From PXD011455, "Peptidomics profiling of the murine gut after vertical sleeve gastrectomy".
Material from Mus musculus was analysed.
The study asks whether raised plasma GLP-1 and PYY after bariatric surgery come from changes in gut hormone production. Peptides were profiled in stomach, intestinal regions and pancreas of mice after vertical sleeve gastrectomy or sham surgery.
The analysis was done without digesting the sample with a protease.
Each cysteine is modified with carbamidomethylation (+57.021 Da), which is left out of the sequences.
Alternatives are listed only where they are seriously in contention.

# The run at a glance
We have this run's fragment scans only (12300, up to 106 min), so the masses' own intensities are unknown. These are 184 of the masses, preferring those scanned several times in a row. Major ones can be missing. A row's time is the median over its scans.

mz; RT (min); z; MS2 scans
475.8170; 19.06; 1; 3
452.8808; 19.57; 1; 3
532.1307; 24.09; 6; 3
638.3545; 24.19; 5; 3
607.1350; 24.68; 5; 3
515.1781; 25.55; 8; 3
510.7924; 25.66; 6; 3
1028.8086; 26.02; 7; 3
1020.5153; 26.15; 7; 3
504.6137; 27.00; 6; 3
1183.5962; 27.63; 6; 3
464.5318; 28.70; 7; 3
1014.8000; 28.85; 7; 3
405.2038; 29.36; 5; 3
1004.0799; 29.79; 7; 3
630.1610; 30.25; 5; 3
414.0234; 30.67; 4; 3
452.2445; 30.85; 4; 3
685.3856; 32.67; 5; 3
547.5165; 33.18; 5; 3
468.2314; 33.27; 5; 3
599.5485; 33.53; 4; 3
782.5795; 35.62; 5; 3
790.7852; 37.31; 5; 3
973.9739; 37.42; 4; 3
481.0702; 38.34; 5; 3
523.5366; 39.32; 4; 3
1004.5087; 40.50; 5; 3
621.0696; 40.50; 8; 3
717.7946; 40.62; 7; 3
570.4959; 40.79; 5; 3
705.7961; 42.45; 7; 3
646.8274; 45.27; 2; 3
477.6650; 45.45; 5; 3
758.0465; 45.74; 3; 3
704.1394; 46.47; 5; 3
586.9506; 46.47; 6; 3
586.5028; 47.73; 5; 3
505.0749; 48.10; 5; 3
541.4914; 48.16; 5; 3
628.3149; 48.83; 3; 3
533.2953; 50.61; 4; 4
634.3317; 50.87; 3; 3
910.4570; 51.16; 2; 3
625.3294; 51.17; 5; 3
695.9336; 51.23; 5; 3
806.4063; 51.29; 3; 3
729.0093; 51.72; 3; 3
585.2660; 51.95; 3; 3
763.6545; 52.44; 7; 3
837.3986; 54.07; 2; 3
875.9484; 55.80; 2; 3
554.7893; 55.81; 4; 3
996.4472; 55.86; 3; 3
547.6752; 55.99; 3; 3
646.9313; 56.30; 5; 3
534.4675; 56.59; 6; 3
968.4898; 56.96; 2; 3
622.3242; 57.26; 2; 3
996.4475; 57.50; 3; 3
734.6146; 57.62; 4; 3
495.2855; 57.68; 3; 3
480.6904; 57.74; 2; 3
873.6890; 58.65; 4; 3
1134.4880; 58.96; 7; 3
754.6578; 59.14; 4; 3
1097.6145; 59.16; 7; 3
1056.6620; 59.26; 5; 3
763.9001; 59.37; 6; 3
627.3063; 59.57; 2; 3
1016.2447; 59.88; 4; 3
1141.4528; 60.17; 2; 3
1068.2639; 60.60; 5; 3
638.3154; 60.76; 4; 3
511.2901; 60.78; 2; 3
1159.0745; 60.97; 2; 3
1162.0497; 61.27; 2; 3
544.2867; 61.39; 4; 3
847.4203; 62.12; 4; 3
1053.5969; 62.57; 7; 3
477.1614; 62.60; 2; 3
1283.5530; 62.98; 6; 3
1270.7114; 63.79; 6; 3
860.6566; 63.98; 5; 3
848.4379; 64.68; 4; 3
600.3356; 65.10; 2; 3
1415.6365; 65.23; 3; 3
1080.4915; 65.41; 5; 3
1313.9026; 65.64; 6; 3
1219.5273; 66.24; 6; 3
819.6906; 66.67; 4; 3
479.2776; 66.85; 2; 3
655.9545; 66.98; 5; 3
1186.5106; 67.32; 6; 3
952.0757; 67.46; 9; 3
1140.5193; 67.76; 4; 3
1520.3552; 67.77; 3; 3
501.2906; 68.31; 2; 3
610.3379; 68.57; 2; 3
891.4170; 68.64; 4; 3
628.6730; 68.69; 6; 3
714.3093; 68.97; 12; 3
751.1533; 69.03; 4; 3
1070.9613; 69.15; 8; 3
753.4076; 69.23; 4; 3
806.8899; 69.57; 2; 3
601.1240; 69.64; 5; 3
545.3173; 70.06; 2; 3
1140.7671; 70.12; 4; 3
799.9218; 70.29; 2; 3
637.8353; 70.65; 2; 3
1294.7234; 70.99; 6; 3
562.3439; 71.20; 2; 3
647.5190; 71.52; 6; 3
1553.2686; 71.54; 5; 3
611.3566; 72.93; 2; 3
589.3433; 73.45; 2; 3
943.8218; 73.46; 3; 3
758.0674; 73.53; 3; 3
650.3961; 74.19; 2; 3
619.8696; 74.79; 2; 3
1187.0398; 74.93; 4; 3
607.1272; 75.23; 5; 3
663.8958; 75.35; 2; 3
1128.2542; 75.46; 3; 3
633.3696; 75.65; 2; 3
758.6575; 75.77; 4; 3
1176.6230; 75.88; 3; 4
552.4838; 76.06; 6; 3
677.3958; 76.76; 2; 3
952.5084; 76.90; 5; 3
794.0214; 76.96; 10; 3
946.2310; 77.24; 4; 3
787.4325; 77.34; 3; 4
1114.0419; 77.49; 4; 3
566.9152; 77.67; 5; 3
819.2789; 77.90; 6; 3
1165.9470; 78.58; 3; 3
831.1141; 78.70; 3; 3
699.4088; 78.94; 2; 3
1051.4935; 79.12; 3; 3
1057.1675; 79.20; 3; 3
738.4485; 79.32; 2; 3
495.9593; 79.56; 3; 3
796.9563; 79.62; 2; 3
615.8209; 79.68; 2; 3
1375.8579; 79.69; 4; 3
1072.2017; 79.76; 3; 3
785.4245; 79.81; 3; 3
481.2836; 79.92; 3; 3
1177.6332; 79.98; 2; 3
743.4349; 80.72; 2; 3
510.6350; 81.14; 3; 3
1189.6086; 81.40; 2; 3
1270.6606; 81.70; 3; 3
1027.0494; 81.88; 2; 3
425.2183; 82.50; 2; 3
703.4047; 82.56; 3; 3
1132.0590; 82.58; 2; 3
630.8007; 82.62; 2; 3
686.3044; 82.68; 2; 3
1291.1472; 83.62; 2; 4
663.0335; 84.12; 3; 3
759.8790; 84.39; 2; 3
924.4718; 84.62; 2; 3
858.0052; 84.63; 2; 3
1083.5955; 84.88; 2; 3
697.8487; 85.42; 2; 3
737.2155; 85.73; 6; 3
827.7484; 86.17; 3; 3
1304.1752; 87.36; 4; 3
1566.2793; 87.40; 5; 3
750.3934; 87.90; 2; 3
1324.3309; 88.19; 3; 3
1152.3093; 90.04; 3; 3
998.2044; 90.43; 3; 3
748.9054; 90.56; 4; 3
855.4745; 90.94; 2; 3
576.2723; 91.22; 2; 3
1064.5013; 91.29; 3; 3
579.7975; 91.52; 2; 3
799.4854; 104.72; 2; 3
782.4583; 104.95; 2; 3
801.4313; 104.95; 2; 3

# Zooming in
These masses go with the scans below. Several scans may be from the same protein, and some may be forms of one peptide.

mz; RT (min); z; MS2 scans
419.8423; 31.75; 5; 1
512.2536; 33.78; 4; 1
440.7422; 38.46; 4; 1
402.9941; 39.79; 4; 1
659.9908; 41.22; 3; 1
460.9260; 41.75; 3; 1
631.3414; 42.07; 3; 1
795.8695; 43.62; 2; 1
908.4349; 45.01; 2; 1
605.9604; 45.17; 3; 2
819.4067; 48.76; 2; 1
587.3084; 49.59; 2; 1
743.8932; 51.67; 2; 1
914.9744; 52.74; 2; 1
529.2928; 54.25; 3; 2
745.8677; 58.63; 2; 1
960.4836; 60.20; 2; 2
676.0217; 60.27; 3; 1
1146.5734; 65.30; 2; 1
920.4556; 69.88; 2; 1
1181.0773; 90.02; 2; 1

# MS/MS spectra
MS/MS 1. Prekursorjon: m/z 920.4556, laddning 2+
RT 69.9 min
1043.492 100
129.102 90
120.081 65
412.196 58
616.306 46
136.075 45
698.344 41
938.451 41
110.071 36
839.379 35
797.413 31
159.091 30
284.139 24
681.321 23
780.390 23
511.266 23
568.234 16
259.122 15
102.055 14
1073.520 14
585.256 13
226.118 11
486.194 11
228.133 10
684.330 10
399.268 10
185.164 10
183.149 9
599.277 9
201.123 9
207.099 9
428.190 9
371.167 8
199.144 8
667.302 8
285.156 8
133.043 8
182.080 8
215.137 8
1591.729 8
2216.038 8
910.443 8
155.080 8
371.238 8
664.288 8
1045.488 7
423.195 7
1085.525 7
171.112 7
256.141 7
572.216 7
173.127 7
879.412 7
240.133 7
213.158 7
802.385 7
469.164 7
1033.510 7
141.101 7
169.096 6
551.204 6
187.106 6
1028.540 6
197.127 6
Fragment assignments: 1043.492 = y(9); 412.196 = int PWQ; 616.306 = y(5); 698.344 = b(7); 797.413 = b(8); 159.091 = immonium W; 681.321 = b(7)-NH3; 780.390 = b(8)-NH3; 511.266 = int PWQV; 102.055 = immonium E; 185.164 = a(2); 599.277 = y(5)-NH3; 428.190 = int PGSW; 371.167 = int SWP; 285.156 = int NAV; 213.158 = b(2); 802.385 = y(6); 187.106 = y(2)-H2O
Call: IVNGENAVPGSWPWQVS (90%)

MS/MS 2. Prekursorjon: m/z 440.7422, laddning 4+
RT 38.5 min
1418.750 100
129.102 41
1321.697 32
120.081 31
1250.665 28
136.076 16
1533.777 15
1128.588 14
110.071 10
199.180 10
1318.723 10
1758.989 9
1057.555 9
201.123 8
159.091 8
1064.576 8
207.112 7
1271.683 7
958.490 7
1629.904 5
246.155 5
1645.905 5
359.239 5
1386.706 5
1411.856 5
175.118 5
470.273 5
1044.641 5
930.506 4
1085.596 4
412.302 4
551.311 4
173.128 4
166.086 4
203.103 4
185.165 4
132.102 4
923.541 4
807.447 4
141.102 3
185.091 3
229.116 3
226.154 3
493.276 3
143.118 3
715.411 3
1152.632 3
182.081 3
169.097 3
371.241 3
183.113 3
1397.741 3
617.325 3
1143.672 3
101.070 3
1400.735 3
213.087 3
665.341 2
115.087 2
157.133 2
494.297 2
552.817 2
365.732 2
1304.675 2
Fragment assignments: 1418.750 = y(11); 1321.697 = y(10); 120.081 = immonium F; 1250.665 = y(9); 1533.777 = y(12); 199.180 = a(2); 201.123 = int LD-CO; 159.091 = immonium W; 1064.576 = y(8); 166.086 = y(1); 807.447 = y(6); 141.102 = int PA-CO; 185.091 = int DP-CO; 229.116 = int LD; 169.097 = int PA; 617.325 = y(9)-NH3++; 101.070 = immonium Q; 1400.735 = y(11)-H2O; 213.087 = int DP; 1304.675 = y(10)-NH3
Call: LLDPAWEKQQRKTF (99%)

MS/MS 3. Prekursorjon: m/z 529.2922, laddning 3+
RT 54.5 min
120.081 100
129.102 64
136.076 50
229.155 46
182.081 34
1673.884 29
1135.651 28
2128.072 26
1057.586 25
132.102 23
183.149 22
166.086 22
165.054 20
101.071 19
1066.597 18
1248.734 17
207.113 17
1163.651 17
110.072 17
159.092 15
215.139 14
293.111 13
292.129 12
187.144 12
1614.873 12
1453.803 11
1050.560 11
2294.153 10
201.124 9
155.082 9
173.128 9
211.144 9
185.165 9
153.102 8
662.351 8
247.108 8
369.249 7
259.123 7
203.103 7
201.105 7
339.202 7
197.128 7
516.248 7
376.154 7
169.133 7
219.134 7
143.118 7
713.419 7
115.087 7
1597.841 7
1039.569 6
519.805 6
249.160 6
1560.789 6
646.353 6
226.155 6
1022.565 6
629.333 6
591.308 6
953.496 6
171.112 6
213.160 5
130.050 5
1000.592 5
Fragment assignments: 120.081 = immonium F; 136.076 = immonium Y; 182.081 = y(1); 1135.651 = a(10); 101.071 = immonium Q; 1066.597 = b(9); 207.113 = a(2); 1163.651 = b(10); 293.111 = y(2)-NH3; 292.129 = y(2)-H2O; 662.351 = b(6); 339.202 = int PIQ; 591.308 = b(5); 953.496 = b(8)
Call: FSDKIAKYIPIQY (99%)

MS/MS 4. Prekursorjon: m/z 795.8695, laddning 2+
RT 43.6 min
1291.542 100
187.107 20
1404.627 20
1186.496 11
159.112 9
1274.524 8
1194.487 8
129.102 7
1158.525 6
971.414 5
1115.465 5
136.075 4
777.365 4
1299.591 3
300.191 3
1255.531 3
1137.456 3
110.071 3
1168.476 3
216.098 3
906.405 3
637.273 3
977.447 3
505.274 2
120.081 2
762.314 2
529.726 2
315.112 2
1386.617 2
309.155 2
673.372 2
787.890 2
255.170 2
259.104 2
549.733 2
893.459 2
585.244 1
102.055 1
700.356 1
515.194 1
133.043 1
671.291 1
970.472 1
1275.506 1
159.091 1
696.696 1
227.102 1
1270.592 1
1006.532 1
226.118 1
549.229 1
Fragment assignments: 1291.542 = y(12); 187.107 = b(2); 1404.627 = y(13); 159.112 = a(2); 1274.524 = y(12)-NH3; 1194.487 = y(11); 777.365 = y(7); 300.191 = b(3); 1137.456 = y(10); 216.098 = y(3)-H2O; 906.405 = y(8); 637.273 = y(12)-H2O++; 977.447 = y(9); 315.112 = int PGC; 1386.617 = y(13)-H2O; 259.104 = int NSG; 102.055 = immonium E; 515.194 = int PGCAE; 133.043 = immonium C(cam); 671.291 = int PGCAER; 970.472 = b(9); 159.091 = immonium W; 1270.592 = b(11)
Call: SVLPGCAERWNSGAS (99%)

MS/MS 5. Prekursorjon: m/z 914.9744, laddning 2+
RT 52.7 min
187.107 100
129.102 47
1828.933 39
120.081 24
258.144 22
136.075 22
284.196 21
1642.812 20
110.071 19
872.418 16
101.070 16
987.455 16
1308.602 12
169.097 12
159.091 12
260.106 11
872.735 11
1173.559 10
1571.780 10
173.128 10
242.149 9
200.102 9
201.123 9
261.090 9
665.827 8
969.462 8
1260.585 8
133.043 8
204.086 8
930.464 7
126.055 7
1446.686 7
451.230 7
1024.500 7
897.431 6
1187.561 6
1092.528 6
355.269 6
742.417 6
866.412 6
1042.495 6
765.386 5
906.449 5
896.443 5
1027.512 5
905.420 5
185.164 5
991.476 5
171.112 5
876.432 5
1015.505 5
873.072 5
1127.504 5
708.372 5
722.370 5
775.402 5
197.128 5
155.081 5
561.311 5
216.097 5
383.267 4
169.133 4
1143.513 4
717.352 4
Fragment assignments: 187.107 = y(2); 1828.933 = precursor; 258.144 = y(3); 284.196 = b(3); 1642.812 = b(15); 101.070 = immonium Q; 169.097 = y(2)-H2O; 159.091 = immonium W; 1173.559 = y(11); 1571.780 = b(14); 665.827 = b(12)++; 133.043 = immonium C(cam); 1446.686 = y(13); 355.269 = a(4); 906.449 = precursor-NH3++; 171.112 = b(2); 1015.505 = y(9); 722.370 = b(13)++; 383.267 = b(4)
Call: IGIVSWGTKNCNIQAPA (99%)

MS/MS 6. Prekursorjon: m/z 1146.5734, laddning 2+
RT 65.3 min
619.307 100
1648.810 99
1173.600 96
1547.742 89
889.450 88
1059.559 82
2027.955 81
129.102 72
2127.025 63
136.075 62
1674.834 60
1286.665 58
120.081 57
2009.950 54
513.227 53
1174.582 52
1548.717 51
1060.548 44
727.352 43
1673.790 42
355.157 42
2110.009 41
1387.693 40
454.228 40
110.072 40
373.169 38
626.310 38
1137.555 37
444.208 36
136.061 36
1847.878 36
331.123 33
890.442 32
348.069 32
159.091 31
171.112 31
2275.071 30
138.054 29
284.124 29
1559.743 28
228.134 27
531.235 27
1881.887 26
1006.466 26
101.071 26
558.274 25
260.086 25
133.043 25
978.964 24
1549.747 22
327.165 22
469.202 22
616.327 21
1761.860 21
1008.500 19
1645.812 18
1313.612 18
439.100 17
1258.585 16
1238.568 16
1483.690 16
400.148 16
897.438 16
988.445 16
Fragment assignments: 619.307 = y(6); 1648.810 = y(15); 1173.600 = y(11); 1547.742 = y(14); 889.450 = y(8); 1059.559 = y(10); 2027.955 = b(20); 2127.025 = b(21); 1286.665 = y(12); 120.081 = immonium F; 2009.950 = b(20)-H2O; 513.227 = b(6)-H2O; 727.352 = b(8)-H2O; 1673.790 = b(16); 355.157 = b(4)-H2O; 2110.009 = b(21)-NH3; 454.228 = int PEGAV; 373.169 = b(4); 626.310 = b(7)-H2O; 1137.555 = precursor-H2O++; 444.208 = b(5); 331.123 = int GSDA; 171.112 = b(2); 284.124 = int PEG; 228.134 = int LN; 531.235 = b(6); 1881.887 = b(18)-H2O; 1006.466 = b(10); 260.086 = int GSD; 133.043 = immonium C(cam); 978.964 = b(19)++; 1761.860 = y(16); 988.445 = b(10)-H2O
Call: LGSDASLTCTLNGLRNPEGAVF (75%); alternatively LGSDASITCTLNGLRNPEGAVF (20%)
These differ only by I and L, which have the same mass.

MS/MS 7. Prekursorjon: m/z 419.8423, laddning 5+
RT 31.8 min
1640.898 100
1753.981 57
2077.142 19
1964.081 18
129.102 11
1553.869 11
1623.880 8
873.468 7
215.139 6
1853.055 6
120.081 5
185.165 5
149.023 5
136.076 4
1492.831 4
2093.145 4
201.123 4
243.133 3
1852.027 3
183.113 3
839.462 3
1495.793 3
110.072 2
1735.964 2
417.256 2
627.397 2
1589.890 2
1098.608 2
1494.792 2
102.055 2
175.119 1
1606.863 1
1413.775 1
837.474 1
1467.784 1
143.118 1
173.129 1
Fragment assignments: 1640.898 = y(14); 1753.981 = y(15); 1964.081 = y(17)-H2O; 1553.869 = y(13); 1623.880 = y(14)-NH3; 873.468 = y(7); 215.139 = a(2); 1853.055 = y(16); 201.123 = int IS; 243.133 = b(2); 183.113 = int IS-H2O; 1735.964 = y(15)-H2O; 1098.608 = y(9); 102.055 = immonium E; 175.119 = y(1); 173.129 = int IS-CO
Call: LEVISGERLPKPERGKMR (90%)

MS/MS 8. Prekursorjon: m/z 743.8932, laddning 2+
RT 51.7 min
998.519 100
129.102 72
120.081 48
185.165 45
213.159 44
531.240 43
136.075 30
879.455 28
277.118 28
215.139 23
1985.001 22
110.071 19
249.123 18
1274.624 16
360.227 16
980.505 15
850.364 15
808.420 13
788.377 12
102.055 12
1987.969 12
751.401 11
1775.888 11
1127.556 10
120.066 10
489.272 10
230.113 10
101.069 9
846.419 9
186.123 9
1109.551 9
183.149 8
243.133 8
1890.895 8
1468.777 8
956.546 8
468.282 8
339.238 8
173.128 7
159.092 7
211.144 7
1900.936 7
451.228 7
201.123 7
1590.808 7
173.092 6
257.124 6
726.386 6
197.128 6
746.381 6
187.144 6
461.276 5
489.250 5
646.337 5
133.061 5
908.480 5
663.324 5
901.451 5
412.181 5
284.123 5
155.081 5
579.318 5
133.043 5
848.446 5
Fragment assignments: 998.519 = y(10); 120.081 = immonium F; 185.165 = a(2); 213.159 = b(2); 531.240 = y(6); 277.118 = int FE; 249.123 = int FE-CO; 1274.624 = y(12); 360.227 = b(3); 980.505 = y(10)-H2O; 788.377 = y(8); 102.055 = y(1)-H2O; 1127.556 = y(11); 120.066 = y(1); 489.272 = b(4); 230.113 = y(3)-H2O; 1109.551 = y(11)-H2O; 183.149 = int PL-CO; 956.546 = b(8); 468.282 = int EPLK; 339.238 = int PLK; 211.144 = int PL; 451.228 = y(9)++; 173.092 = y(2)-H2O; 461.276 = a(4); 901.451 = y(9); 412.181 = int PGEGA; 284.123 = int EPG; 155.081 = int PG
Call: LVFEPLKEPGEGAT (99%)

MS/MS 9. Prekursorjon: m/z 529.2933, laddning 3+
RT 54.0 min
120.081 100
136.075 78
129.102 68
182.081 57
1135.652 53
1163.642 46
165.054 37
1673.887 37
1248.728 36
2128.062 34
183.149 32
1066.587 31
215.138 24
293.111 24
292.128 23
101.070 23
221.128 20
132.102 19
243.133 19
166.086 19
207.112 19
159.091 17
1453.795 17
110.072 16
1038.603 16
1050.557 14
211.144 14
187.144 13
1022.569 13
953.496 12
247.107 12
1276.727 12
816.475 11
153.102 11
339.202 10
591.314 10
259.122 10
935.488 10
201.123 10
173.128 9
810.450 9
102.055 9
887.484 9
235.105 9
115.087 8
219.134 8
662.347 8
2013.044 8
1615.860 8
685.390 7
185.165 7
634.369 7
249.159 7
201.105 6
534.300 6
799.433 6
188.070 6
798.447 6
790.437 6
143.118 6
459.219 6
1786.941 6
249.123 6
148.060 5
The same precursor as scan 3. Shared peaks include scan 3's b(5), b(6), b(8), b(9), b(10) and y(1).
Fragment assignments: 120.081 = immonium F; 136.075 = immonium Y; 182.081 = y(1); 1135.652 = a(10); 1163.642 = b(10); 1248.728 = a(11); 1066.587 = b(9); 293.111 = y(2)-NH3; 292.128 = y(2)-H2O; 101.070 = immonium Q; 207.112 = a(2); 953.496 = b(8); 1276.727 = b(11); 339.202 = int PIQ; 591.314 = b(5); 935.488 = b(8)-H2O; 235.105 = b(2); 662.347 = b(6); 790.437 = b(7)
Call: FSDKIAKYIPIQY (99%)

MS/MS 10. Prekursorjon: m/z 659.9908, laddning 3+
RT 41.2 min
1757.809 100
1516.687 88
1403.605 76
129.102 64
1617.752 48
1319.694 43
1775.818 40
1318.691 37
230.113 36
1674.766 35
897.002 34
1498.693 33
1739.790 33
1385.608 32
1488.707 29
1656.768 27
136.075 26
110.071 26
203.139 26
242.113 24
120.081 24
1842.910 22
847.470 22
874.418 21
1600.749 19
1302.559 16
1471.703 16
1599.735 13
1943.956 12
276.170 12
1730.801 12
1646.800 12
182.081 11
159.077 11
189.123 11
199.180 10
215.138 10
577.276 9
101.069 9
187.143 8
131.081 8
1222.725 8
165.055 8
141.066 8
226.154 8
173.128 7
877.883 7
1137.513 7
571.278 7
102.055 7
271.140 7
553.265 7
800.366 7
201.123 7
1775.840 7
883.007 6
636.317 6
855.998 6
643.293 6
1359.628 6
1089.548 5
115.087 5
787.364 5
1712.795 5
Fragment assignments: 1757.809 = b(16)-H2O; 1516.687 = b(13); 1403.605 = b(12); 1617.752 = b(14); 1775.818 = b(16); 1674.766 = b(15); 1498.693 = b(13)-H2O; 1385.608 = b(12)-H2O; 1488.707 = a(13); 1656.768 = b(15)-H2O; 110.071 = immonium H; 203.139 = y(2); 120.081 = immonium F; 874.418 = b(7); 1600.749 = b(14)-NH3; 1302.559 = b(11); 1599.735 = b(14)-H2O; 276.170 = b(2); 159.077 = int TG; 215.138 = int TL; 187.143 = int TL-CO; 131.081 = int TG-CO; 141.066 = int TG-H2O; 173.128 = int TV-CO; 102.055 = immonium E; 800.366 = b(14)-H2O++; 201.123 = int TV; 636.317 = b(5); 643.293 = int PESDTL
Call: FKCTVTHPESDTLTGTIA (99%)

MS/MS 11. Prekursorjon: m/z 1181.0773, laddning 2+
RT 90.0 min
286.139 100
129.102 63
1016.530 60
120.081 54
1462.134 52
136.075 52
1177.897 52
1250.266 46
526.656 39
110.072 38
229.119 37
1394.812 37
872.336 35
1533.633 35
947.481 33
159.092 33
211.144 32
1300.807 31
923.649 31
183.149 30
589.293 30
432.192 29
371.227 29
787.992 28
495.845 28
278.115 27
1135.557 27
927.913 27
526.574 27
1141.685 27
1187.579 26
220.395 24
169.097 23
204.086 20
Fragment assignments: -
Call: unknown

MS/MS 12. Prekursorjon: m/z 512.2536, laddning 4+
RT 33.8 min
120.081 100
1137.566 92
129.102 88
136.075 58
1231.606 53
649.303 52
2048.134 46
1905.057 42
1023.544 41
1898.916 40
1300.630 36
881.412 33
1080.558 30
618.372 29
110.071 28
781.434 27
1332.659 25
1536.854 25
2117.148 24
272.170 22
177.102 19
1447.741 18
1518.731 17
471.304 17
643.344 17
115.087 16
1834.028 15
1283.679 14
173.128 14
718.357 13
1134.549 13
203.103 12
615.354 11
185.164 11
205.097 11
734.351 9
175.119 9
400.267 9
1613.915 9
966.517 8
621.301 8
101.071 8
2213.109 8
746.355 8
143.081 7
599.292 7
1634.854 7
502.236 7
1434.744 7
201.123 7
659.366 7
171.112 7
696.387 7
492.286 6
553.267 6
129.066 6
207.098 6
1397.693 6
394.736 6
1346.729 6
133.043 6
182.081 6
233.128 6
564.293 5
Fragment assignments: 120.081 = immonium F; 1137.566 = y(11); 136.075 = immonium Y; 649.303 = b(7); 1023.544 = y(9); 1898.916 = y(19); 1300.630 = y(12); 1080.558 = y(10); 618.372 = y(5); 781.434 = y(6); 272.170 = y(2); 177.102 = a(2); 471.304 = y(4); 718.357 = a(8); 205.097 = b(2); 175.119 = y(1); 400.267 = y(3); 966.517 = y(8); 101.071 = immonium Q; 746.355 = b(8); 1397.693 = y(13)
Call: FGGRSSGPYGGGGQYFAKPR (99%)

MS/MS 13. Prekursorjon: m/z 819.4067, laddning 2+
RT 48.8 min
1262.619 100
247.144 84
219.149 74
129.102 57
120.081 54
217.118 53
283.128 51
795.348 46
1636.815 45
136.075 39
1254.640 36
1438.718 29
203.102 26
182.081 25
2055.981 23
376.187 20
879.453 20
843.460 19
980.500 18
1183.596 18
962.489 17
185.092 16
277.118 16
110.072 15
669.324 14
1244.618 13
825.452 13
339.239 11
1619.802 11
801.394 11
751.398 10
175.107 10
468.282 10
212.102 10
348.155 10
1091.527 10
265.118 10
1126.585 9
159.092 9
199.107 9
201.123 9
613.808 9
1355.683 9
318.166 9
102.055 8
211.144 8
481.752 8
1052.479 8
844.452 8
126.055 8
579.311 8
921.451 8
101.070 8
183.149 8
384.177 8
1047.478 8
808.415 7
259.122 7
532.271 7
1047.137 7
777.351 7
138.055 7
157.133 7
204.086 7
Fragment assignments: 1262.619 = y(12); 247.144 = b(2); 219.149 = a(2); 120.081 = immonium F; 283.128 = y(2); 795.348 = y(8); 136.075 = immonium Y; 1254.640 = b(12); 1438.718 = b(14)-H2O; 203.102 = int TT; 182.081 = y(1); 376.187 = b(3); 843.460 = b(7); 980.500 = b(9)-NH3; 1183.596 = b(11); 185.092 = int TT-H2O; 277.118 = int FE; 1244.618 = y(12)-H2O; 825.452 = b(7)-H2O; 339.239 = int PLK; 175.107 = int TT-CO; 468.282 = int EPLK; 265.118 = y(2)-H2O; 1126.585 = b(10); 1355.683 = b(13); 102.055 = immonium E; 211.144 = int PL; 1052.479 = y(10); 183.149 = int PL-CO; 384.177 = y(3); 777.351 = y(8)-H2O
Call: VFEPLKEPGEGATTY (99%)

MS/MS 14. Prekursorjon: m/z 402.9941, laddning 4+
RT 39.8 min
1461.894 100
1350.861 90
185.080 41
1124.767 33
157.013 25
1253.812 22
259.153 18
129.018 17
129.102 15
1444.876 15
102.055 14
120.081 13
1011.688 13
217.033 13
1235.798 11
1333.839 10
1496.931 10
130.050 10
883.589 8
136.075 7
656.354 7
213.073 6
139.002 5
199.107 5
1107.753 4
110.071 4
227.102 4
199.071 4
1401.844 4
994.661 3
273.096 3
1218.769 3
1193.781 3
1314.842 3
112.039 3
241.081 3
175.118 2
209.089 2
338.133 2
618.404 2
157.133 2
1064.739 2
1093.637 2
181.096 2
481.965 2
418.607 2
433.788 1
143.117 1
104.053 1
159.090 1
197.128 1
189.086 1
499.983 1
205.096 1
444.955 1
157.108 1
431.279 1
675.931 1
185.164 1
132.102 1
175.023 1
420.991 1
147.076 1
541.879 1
Fragment assignments: 1461.894 = y(12)-H2O; 1350.861 = y(11); 1124.767 = y(9); 1253.812 = y(10); 102.055 = a(1); 1011.688 = y(8); 1235.798 = y(10)-H2O; 1333.839 = y(11)-NH3; 130.050 = b(1); 883.589 = y(7); 199.107 = int EP-CO; 227.102 = int EP; 994.661 = y(8)-NH3; 241.081 = b(2)-H2O; 175.118 = y(1); 209.089 = int EP-H2O; 338.133 = b(3)-H2O; 618.404 = y(10)-H2O++; 418.607 = y(10)+++; 433.788 = y(7)-NH3++; 157.108 = y(1)-H2O; 675.931 = y(11)++
Call: (ac)-SEPELKLVARRIR (99%)

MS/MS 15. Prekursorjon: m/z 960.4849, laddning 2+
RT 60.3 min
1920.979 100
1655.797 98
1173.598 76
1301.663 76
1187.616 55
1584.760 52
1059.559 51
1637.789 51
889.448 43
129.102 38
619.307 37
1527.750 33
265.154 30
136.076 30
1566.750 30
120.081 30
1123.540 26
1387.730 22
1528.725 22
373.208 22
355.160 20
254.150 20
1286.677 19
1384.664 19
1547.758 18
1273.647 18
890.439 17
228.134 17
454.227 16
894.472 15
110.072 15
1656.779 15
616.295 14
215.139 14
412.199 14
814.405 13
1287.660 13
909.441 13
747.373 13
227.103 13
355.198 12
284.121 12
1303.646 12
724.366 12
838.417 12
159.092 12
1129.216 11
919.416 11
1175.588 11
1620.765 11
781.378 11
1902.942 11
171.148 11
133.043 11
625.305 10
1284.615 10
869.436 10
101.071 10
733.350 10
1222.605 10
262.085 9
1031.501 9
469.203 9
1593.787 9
Fragment assignments: 1655.797 = b(16); 1173.598 = y(11); 1301.663 = b(12); 1187.616 = b(11); 1584.760 = b(15); 1059.559 = y(10); 1637.789 = b(16)-H2O; 889.448 = y(8); 619.307 = y(6); 1527.750 = b(14); 265.154 = y(2); 1566.750 = b(15)-H2O; 120.081 = immonium F; 1387.730 = y(13); 373.208 = b(4); 355.160 = int PEGA; 254.150 = b(3)-H2O; 1286.677 = y(12); 1547.758 = y(14); 228.134 = int LN; 454.227 = int PEGAV; 215.139 = int LT; 747.373 = b(7); 227.103 = int PE; 355.198 = b(4)-H2O; 284.121 = int PEG; 133.043 = immonium C(cam); 1284.615 = b(12)-NH3; 869.436 = b(17)-NH3++; 733.350 = y(7); 262.085 = int TC; 1031.501 = b(10)
Call: ASLTCTLNGLRNPEGAVF (75%); alternatively ASITCTLNGLRNPEGAVF (20%)
These differ only by I and L, which have the same mass.

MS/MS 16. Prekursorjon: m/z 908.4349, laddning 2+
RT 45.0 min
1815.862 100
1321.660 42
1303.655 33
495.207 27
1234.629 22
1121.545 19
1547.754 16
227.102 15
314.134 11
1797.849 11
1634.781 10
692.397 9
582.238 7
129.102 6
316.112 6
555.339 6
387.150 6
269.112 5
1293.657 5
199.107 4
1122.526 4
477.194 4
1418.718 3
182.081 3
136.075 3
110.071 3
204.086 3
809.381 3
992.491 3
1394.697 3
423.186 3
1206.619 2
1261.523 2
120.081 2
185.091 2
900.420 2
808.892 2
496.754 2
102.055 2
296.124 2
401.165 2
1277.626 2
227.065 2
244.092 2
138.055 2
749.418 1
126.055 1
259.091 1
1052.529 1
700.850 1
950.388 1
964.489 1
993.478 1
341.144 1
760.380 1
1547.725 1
Fragment assignments: 1815.862 = precursor; 1321.660 = b(11); 1303.655 = b(11)-H2O; 495.207 = y(4); 1234.629 = b(10); 1121.545 = b(9); 1547.754 = b(13); 227.102 = int PE; 314.134 = int SPE; 1634.781 = b(14); 692.397 = b(5); 582.238 = y(5); 555.339 = b(4); 269.112 = y(2); 1293.657 = a(11); 199.107 = int PE-CO; 477.194 = y(4)-H2O; 1418.718 = b(12); 182.081 = y(1); 136.075 = immonium Y; 110.071 = immonium H; 809.381 = b(14)-NH3++; 1261.523 = y(11); 185.091 = int SP; 808.892 = b(14)-H2O++; 496.754 = b(8)++; 102.055 = immonium E; 296.124 = int SPE-H2O; 401.165 = int SPES; 244.092 = int NE; 749.418 = b(6); 259.091 = int EE; 700.850 = b(12)-H2O++
Call: VRWLHGNEELSPESY (99%)

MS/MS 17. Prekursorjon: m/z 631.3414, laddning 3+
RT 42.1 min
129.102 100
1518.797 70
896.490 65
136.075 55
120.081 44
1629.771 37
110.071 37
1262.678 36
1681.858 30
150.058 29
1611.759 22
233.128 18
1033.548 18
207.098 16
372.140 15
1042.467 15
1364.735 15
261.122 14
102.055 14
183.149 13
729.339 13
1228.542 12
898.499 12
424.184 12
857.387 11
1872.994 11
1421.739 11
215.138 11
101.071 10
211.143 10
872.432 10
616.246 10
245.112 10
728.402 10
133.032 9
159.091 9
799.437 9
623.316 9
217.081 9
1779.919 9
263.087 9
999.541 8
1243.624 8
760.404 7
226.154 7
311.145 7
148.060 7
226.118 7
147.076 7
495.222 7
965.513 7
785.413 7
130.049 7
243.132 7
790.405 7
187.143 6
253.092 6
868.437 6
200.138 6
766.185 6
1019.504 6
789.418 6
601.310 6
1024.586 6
Fragment assignments: 1518.797 = y(14); 896.490 = y(9); 136.075 = immonium Y; 1681.858 = y(15); 183.149 = a(2); 424.184 = int YPY; 1421.739 = y(13); 101.071 = immonium Q; 211.143 = b(2); 728.402 = y(7); 799.437 = y(8); 623.316 = int PYYAK; 147.076 = y(1); 495.222 = int PYYA; 130.049 = y(1)-NH3; 789.418 = b(14)++; 1024.586 = y(10)
Call: LPYPYYAKPAAVRSPAQ (99%)

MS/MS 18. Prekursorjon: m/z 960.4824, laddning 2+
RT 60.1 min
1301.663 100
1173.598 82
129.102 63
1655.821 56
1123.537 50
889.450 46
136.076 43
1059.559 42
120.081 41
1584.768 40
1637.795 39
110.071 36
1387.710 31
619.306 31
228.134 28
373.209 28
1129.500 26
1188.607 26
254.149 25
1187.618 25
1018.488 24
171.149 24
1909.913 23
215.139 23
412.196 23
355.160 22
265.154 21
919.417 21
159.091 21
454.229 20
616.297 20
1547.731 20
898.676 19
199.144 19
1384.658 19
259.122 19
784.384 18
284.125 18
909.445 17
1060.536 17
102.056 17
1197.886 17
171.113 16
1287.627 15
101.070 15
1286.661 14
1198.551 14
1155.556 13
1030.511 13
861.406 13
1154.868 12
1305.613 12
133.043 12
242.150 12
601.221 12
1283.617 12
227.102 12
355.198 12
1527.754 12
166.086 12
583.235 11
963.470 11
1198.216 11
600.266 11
Fragment assignments: 1301.663 = b(12); 1173.598 = y(11); 1655.821 = b(16); 889.450 = y(8); 1059.559 = y(10); 120.081 = immonium F; 1584.768 = b(15); 1637.795 = b(16)-H2O; 1387.710 = y(13); 619.306 = y(6); 228.134 = int LN; 373.209 = b(4); 254.149 = b(3)-H2O; 1187.618 = b(11); 215.139 = int LT; 355.160 = int PEGA; 265.154 = y(2); 454.229 = int PEGAV; 784.384 = b(15)-NH3++; 284.125 = int PEG; 102.056 = immonium E; 171.113 = int GL; 1286.661 = y(12); 861.406 = b(8); 133.043 = immonium C(cam); 227.102 = int PE; 355.198 = b(4)-H2O; 1527.754 = b(14); 166.086 = y(1)
Call: ASLTCTLNGLRNPEGAVF (75%); alternatively ASITCTLNGLRNPEGAVF (20%)
These differ only by I and L, which have the same mass.

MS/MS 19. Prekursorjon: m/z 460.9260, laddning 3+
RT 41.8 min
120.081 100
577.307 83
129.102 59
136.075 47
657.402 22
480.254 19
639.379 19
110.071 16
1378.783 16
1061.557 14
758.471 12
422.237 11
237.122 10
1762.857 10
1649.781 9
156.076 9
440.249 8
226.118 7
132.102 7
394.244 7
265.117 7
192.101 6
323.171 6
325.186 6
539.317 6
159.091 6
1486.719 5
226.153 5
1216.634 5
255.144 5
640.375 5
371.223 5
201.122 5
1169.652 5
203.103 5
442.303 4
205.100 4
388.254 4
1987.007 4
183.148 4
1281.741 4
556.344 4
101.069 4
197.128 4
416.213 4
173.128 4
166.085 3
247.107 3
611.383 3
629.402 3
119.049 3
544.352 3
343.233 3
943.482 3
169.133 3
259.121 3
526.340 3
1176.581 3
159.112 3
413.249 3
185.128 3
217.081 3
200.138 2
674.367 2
Fragment assignments: 120.081 = immonium F; 577.307 = y(5); 480.254 = y(4); 639.379 = b(6)-H2O; 110.071 = immonium H; 422.237 = int PPQV; 156.076 = y(1); 226.118 = int PQ; 323.171 = int PPQ; 325.186 = int PQV; 539.317 = b(5)-NH3; 255.144 = y(2); 201.122 = int TV; 442.303 = b(4); 556.344 = b(5); 101.069 = immonium Q; 416.213 = int TVNT; 173.128 = int TV-CO; 343.233 = b(3)
Call: KITVNTFPPQVH (99%)

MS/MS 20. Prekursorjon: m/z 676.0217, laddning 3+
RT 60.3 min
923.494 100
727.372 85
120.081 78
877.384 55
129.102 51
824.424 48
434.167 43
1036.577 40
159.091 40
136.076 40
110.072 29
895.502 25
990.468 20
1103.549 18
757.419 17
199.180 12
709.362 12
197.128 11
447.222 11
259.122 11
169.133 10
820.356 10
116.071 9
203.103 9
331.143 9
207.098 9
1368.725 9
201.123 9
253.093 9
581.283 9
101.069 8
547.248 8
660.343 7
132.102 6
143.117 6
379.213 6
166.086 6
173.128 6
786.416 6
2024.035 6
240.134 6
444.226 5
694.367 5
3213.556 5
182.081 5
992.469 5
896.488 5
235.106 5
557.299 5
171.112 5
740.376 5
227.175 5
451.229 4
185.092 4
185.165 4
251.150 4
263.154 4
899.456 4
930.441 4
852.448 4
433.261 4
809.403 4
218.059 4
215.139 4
Fragment assignments: 923.494 = b(9); 727.372 = b(7); 877.384 = y(7); 824.424 = b(8); 434.167 = y(3); 1036.577 = b(10); 136.076 = immonium Y; 110.072 = immonium H; 895.502 = a(9); 990.468 = y(8); 1103.549 = y(9); 199.180 = int II-CO; 709.362 = b(7)-H2O; 197.128 = int PV; 169.133 = int PV-CO; 820.356 = y(6); 331.143 = int IGC; 201.123 = int LS; 253.093 = int HD; 547.248 = y(4); 143.117 = int IG-CO; 173.128 = int LS-CO; 444.226 = int IIGC; 182.081 = y(1); 171.112 = int IG; 227.175 = int II; 251.150 = int IH; 218.059 = int GC
Call: PRALSSDPVIIGCLIHDY (99%)

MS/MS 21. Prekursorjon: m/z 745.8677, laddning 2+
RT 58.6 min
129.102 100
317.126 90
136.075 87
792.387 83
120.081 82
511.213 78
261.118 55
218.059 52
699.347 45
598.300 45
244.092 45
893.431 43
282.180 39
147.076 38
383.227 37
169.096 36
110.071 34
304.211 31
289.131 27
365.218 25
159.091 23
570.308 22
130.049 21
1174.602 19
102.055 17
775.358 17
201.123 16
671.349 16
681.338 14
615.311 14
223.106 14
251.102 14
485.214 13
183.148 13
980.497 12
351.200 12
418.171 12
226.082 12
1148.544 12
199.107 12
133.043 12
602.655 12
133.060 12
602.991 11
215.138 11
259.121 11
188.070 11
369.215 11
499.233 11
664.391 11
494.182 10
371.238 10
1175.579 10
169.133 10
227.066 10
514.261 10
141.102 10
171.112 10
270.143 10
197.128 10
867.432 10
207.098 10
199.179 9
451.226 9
Fragment assignments: 317.126 = b(3); 136.075 = immonium Y; 792.387 = y(7); 511.213 = y(4); 261.118 = y(2); 218.059 = b(2); 699.347 = b(7); 598.300 = b(6); 244.092 = y(2)-NH3; 893.431 = y(8); 282.180 = int PAI; 147.076 = y(1); 383.227 = int PAIT; 169.096 = int PA; 289.131 = a(3); 570.308 = a(6); 130.049 = y(1)-NH3; 1174.602 = y(11); 775.358 = y(7)-NH3; 201.123 = int LS; 671.349 = a(7); 681.338 = b(7)-H2O; 223.106 = int SY-CO; 251.102 = int SY; 485.214 = b(5); 199.107 = int TP; 133.043 = a(1); 215.138 = int IT; 494.182 = y(4)-NH3; 169.133 = int VP-CO; 141.102 = int PA-CO; 171.112 = int TP-CO; 270.143 = int TPA; 197.128 = int VP; 867.432 = b(9)
Call: CGVPAITPALSYNQ (99%)

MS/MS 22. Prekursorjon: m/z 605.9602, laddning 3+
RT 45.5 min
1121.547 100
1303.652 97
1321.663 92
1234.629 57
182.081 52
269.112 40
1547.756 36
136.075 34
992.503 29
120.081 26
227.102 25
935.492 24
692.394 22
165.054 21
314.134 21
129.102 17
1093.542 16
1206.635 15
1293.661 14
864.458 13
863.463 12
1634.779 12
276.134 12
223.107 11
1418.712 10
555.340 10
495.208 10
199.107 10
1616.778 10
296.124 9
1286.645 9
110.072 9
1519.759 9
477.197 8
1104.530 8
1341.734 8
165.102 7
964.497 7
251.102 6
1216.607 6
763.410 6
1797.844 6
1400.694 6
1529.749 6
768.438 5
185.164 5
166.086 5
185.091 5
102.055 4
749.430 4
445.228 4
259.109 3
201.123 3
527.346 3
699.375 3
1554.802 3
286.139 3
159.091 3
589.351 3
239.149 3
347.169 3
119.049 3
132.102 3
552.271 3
The same neutral mass as scan 16, in a different charge state and at about the same time. Recurring here: scan 16's b(10), b(11), b(12), b(13), b(14), y(1), y(2) and y(4).
Fragment assignments: 1121.547 = b(9); 1303.652 = b(11)-H2O; 1321.663 = b(11); 1234.629 = b(10); 182.081 = y(1); 269.112 = y(2); 1547.756 = b(13); 136.075 = immonium Y; 992.503 = b(8); 120.081 = b(2)-NH3++; 227.102 = int PE; 692.394 = b(5); 314.134 = int SPE; 1206.635 = a(10); 1293.661 = a(11); 863.463 = b(7); 1634.779 = b(14); 1418.712 = b(12); 555.340 = b(4); 495.208 = y(4); 199.107 = int PE-CO; 1616.778 = b(14)-H2O; 296.124 = int SPE-H2O; 110.072 = immonium H; 1519.759 = a(13); 477.197 = y(4)-H2O; 251.102 = y(2)-H2O; 1400.694 = b(12)-H2O; 1529.749 = b(13)-H2O; 185.091 = int SP; 102.055 = immonium E; 201.123 = int LS; 527.346 = a(4); 159.091 = immonium W; 239.149 = b(2)-NH3; 552.271 = b(9)-H2O++
Call: VRWLHGNEELSPESY (99%)

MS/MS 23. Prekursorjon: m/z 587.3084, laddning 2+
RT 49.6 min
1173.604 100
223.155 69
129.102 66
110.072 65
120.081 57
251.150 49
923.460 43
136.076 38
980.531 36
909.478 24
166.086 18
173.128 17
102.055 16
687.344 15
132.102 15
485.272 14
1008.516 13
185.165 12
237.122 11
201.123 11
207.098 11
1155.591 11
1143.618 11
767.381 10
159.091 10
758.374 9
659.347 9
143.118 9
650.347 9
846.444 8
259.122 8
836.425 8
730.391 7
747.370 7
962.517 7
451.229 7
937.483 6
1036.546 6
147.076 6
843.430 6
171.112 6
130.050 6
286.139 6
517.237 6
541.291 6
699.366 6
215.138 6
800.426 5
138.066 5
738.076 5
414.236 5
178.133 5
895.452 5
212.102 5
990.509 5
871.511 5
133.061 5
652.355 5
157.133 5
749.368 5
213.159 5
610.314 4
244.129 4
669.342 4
Fragment assignments: 1173.604 = precursor; 223.155 = a(2); 110.072 = immonium H; 120.081 = immonium F; 251.150 = b(2); 923.460 = y(8); 980.531 = a(9); 166.086 = y(1); 1008.516 = b(9); 237.122 = y(2); 767.381 = b(6); 159.091 = immonium W; 650.347 = y(6); 836.425 = y(7); 937.483 = b(8); 1036.546 = y(9); 286.139 = int DGL; 517.237 = int SWKD; 414.236 = int KDGL; 990.509 = b(9)-H2O; 652.355 = b(5); 749.368 = b(6)-H2O
Call: HISWKDGLAF (99%)

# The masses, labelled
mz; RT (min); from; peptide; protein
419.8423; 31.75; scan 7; LEVISGERLPKPERGKMR; Actn4
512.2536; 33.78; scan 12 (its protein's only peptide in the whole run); FGGRSSGPYGGGGQYFAKPR; Hnrnpa1 (rests on one peptide)
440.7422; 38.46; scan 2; LLDPAWEKQQRKTF; Actn4 (or a close relative)
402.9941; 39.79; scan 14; (ac)-SEPELKLVARRIR; Aprt
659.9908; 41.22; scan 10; FKCTVTHPESDTLTGTIA; Ig-like domain-containing protein (Q9DCD9)
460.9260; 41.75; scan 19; KITVNTFPPQVH; Ig-like domain-containing protein (Q9DCD9)
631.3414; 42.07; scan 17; LPYPYYAKPAAVRSPAQ; CSN3 of Bos taurus, a contaminant
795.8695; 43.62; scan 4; SVLPGCAERWNSGAS; Ig-like domain-containing protein (Q9DCD9)
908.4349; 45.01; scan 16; VRWLHGNEELSPESY; Ig-like domain-containing protein (Q9DCD9)
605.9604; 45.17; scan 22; VRWLHGNEELSPESY; Ig-like domain-containing protein (Q9DCD9)
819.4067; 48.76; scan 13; VFEPLKEPGEGATTY; Ig-like domain-containing protein (Q9DCD9)
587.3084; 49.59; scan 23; HISWKDGLAF; Actn4
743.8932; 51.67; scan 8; LVFEPLKEPGEGAT; Ig-like domain-containing protein (Q9DCD9)
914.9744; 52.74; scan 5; IGIVSWGTKNCNIQAPA; Ctrl
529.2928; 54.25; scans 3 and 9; FSDKIAKYIPIQY; CSN3 of Bos taurus, a contaminant
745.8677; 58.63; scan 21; CGVPAITPALSYNQ; Ctrl
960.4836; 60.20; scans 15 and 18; ASLTCTLNGLRNPEGAVF (I or L uncertain); Ig-like domain-containing protein (Q9DCD9)
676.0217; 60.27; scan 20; PRALSSDPVIIGCLIHDY; Ig-like domain-containing protein (Q9DCD9)
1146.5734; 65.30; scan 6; LGSDASLTCTLNGLRNPEGAVF (I or L uncertain); Ig-like domain-containing protein (Q9DCD9)
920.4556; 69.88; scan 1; IVNGENAVPGSWPWQVS; Ctrl
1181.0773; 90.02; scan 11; unknown; -

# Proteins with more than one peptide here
- Scans 1, 5 and 21: 3 peptides of Chymopasin (Ctrl, Q9ER05). These scans cover residues 19-32, 34-50 and 229-245 of its 264 residues.
- Scans 2, 7 and 23: 3 peptides of Alpha-actinin-4 (Actn4, P57780). These scans cover residues 44-57, 89-106 and 190-199 of its 912 residues. 1 of the peptides could also come from a close relative.
- Scans 3, 9 and 17: 2 peptides of Kappa-casein (CSN3, P02668, Bos taurus), a common contaminant. These scans cover residues 39-51 and 77-93 of its 190 residues.
- Scans 4, 6, 8, 10, 13, 15, 16, 18, 19, 20 and 22: 9 peptides of Ig-like domain-containing protein (Q9DCD9). These scans cover residues 96-113, 212-233, 260-304 and 335-365 of its 426 residues.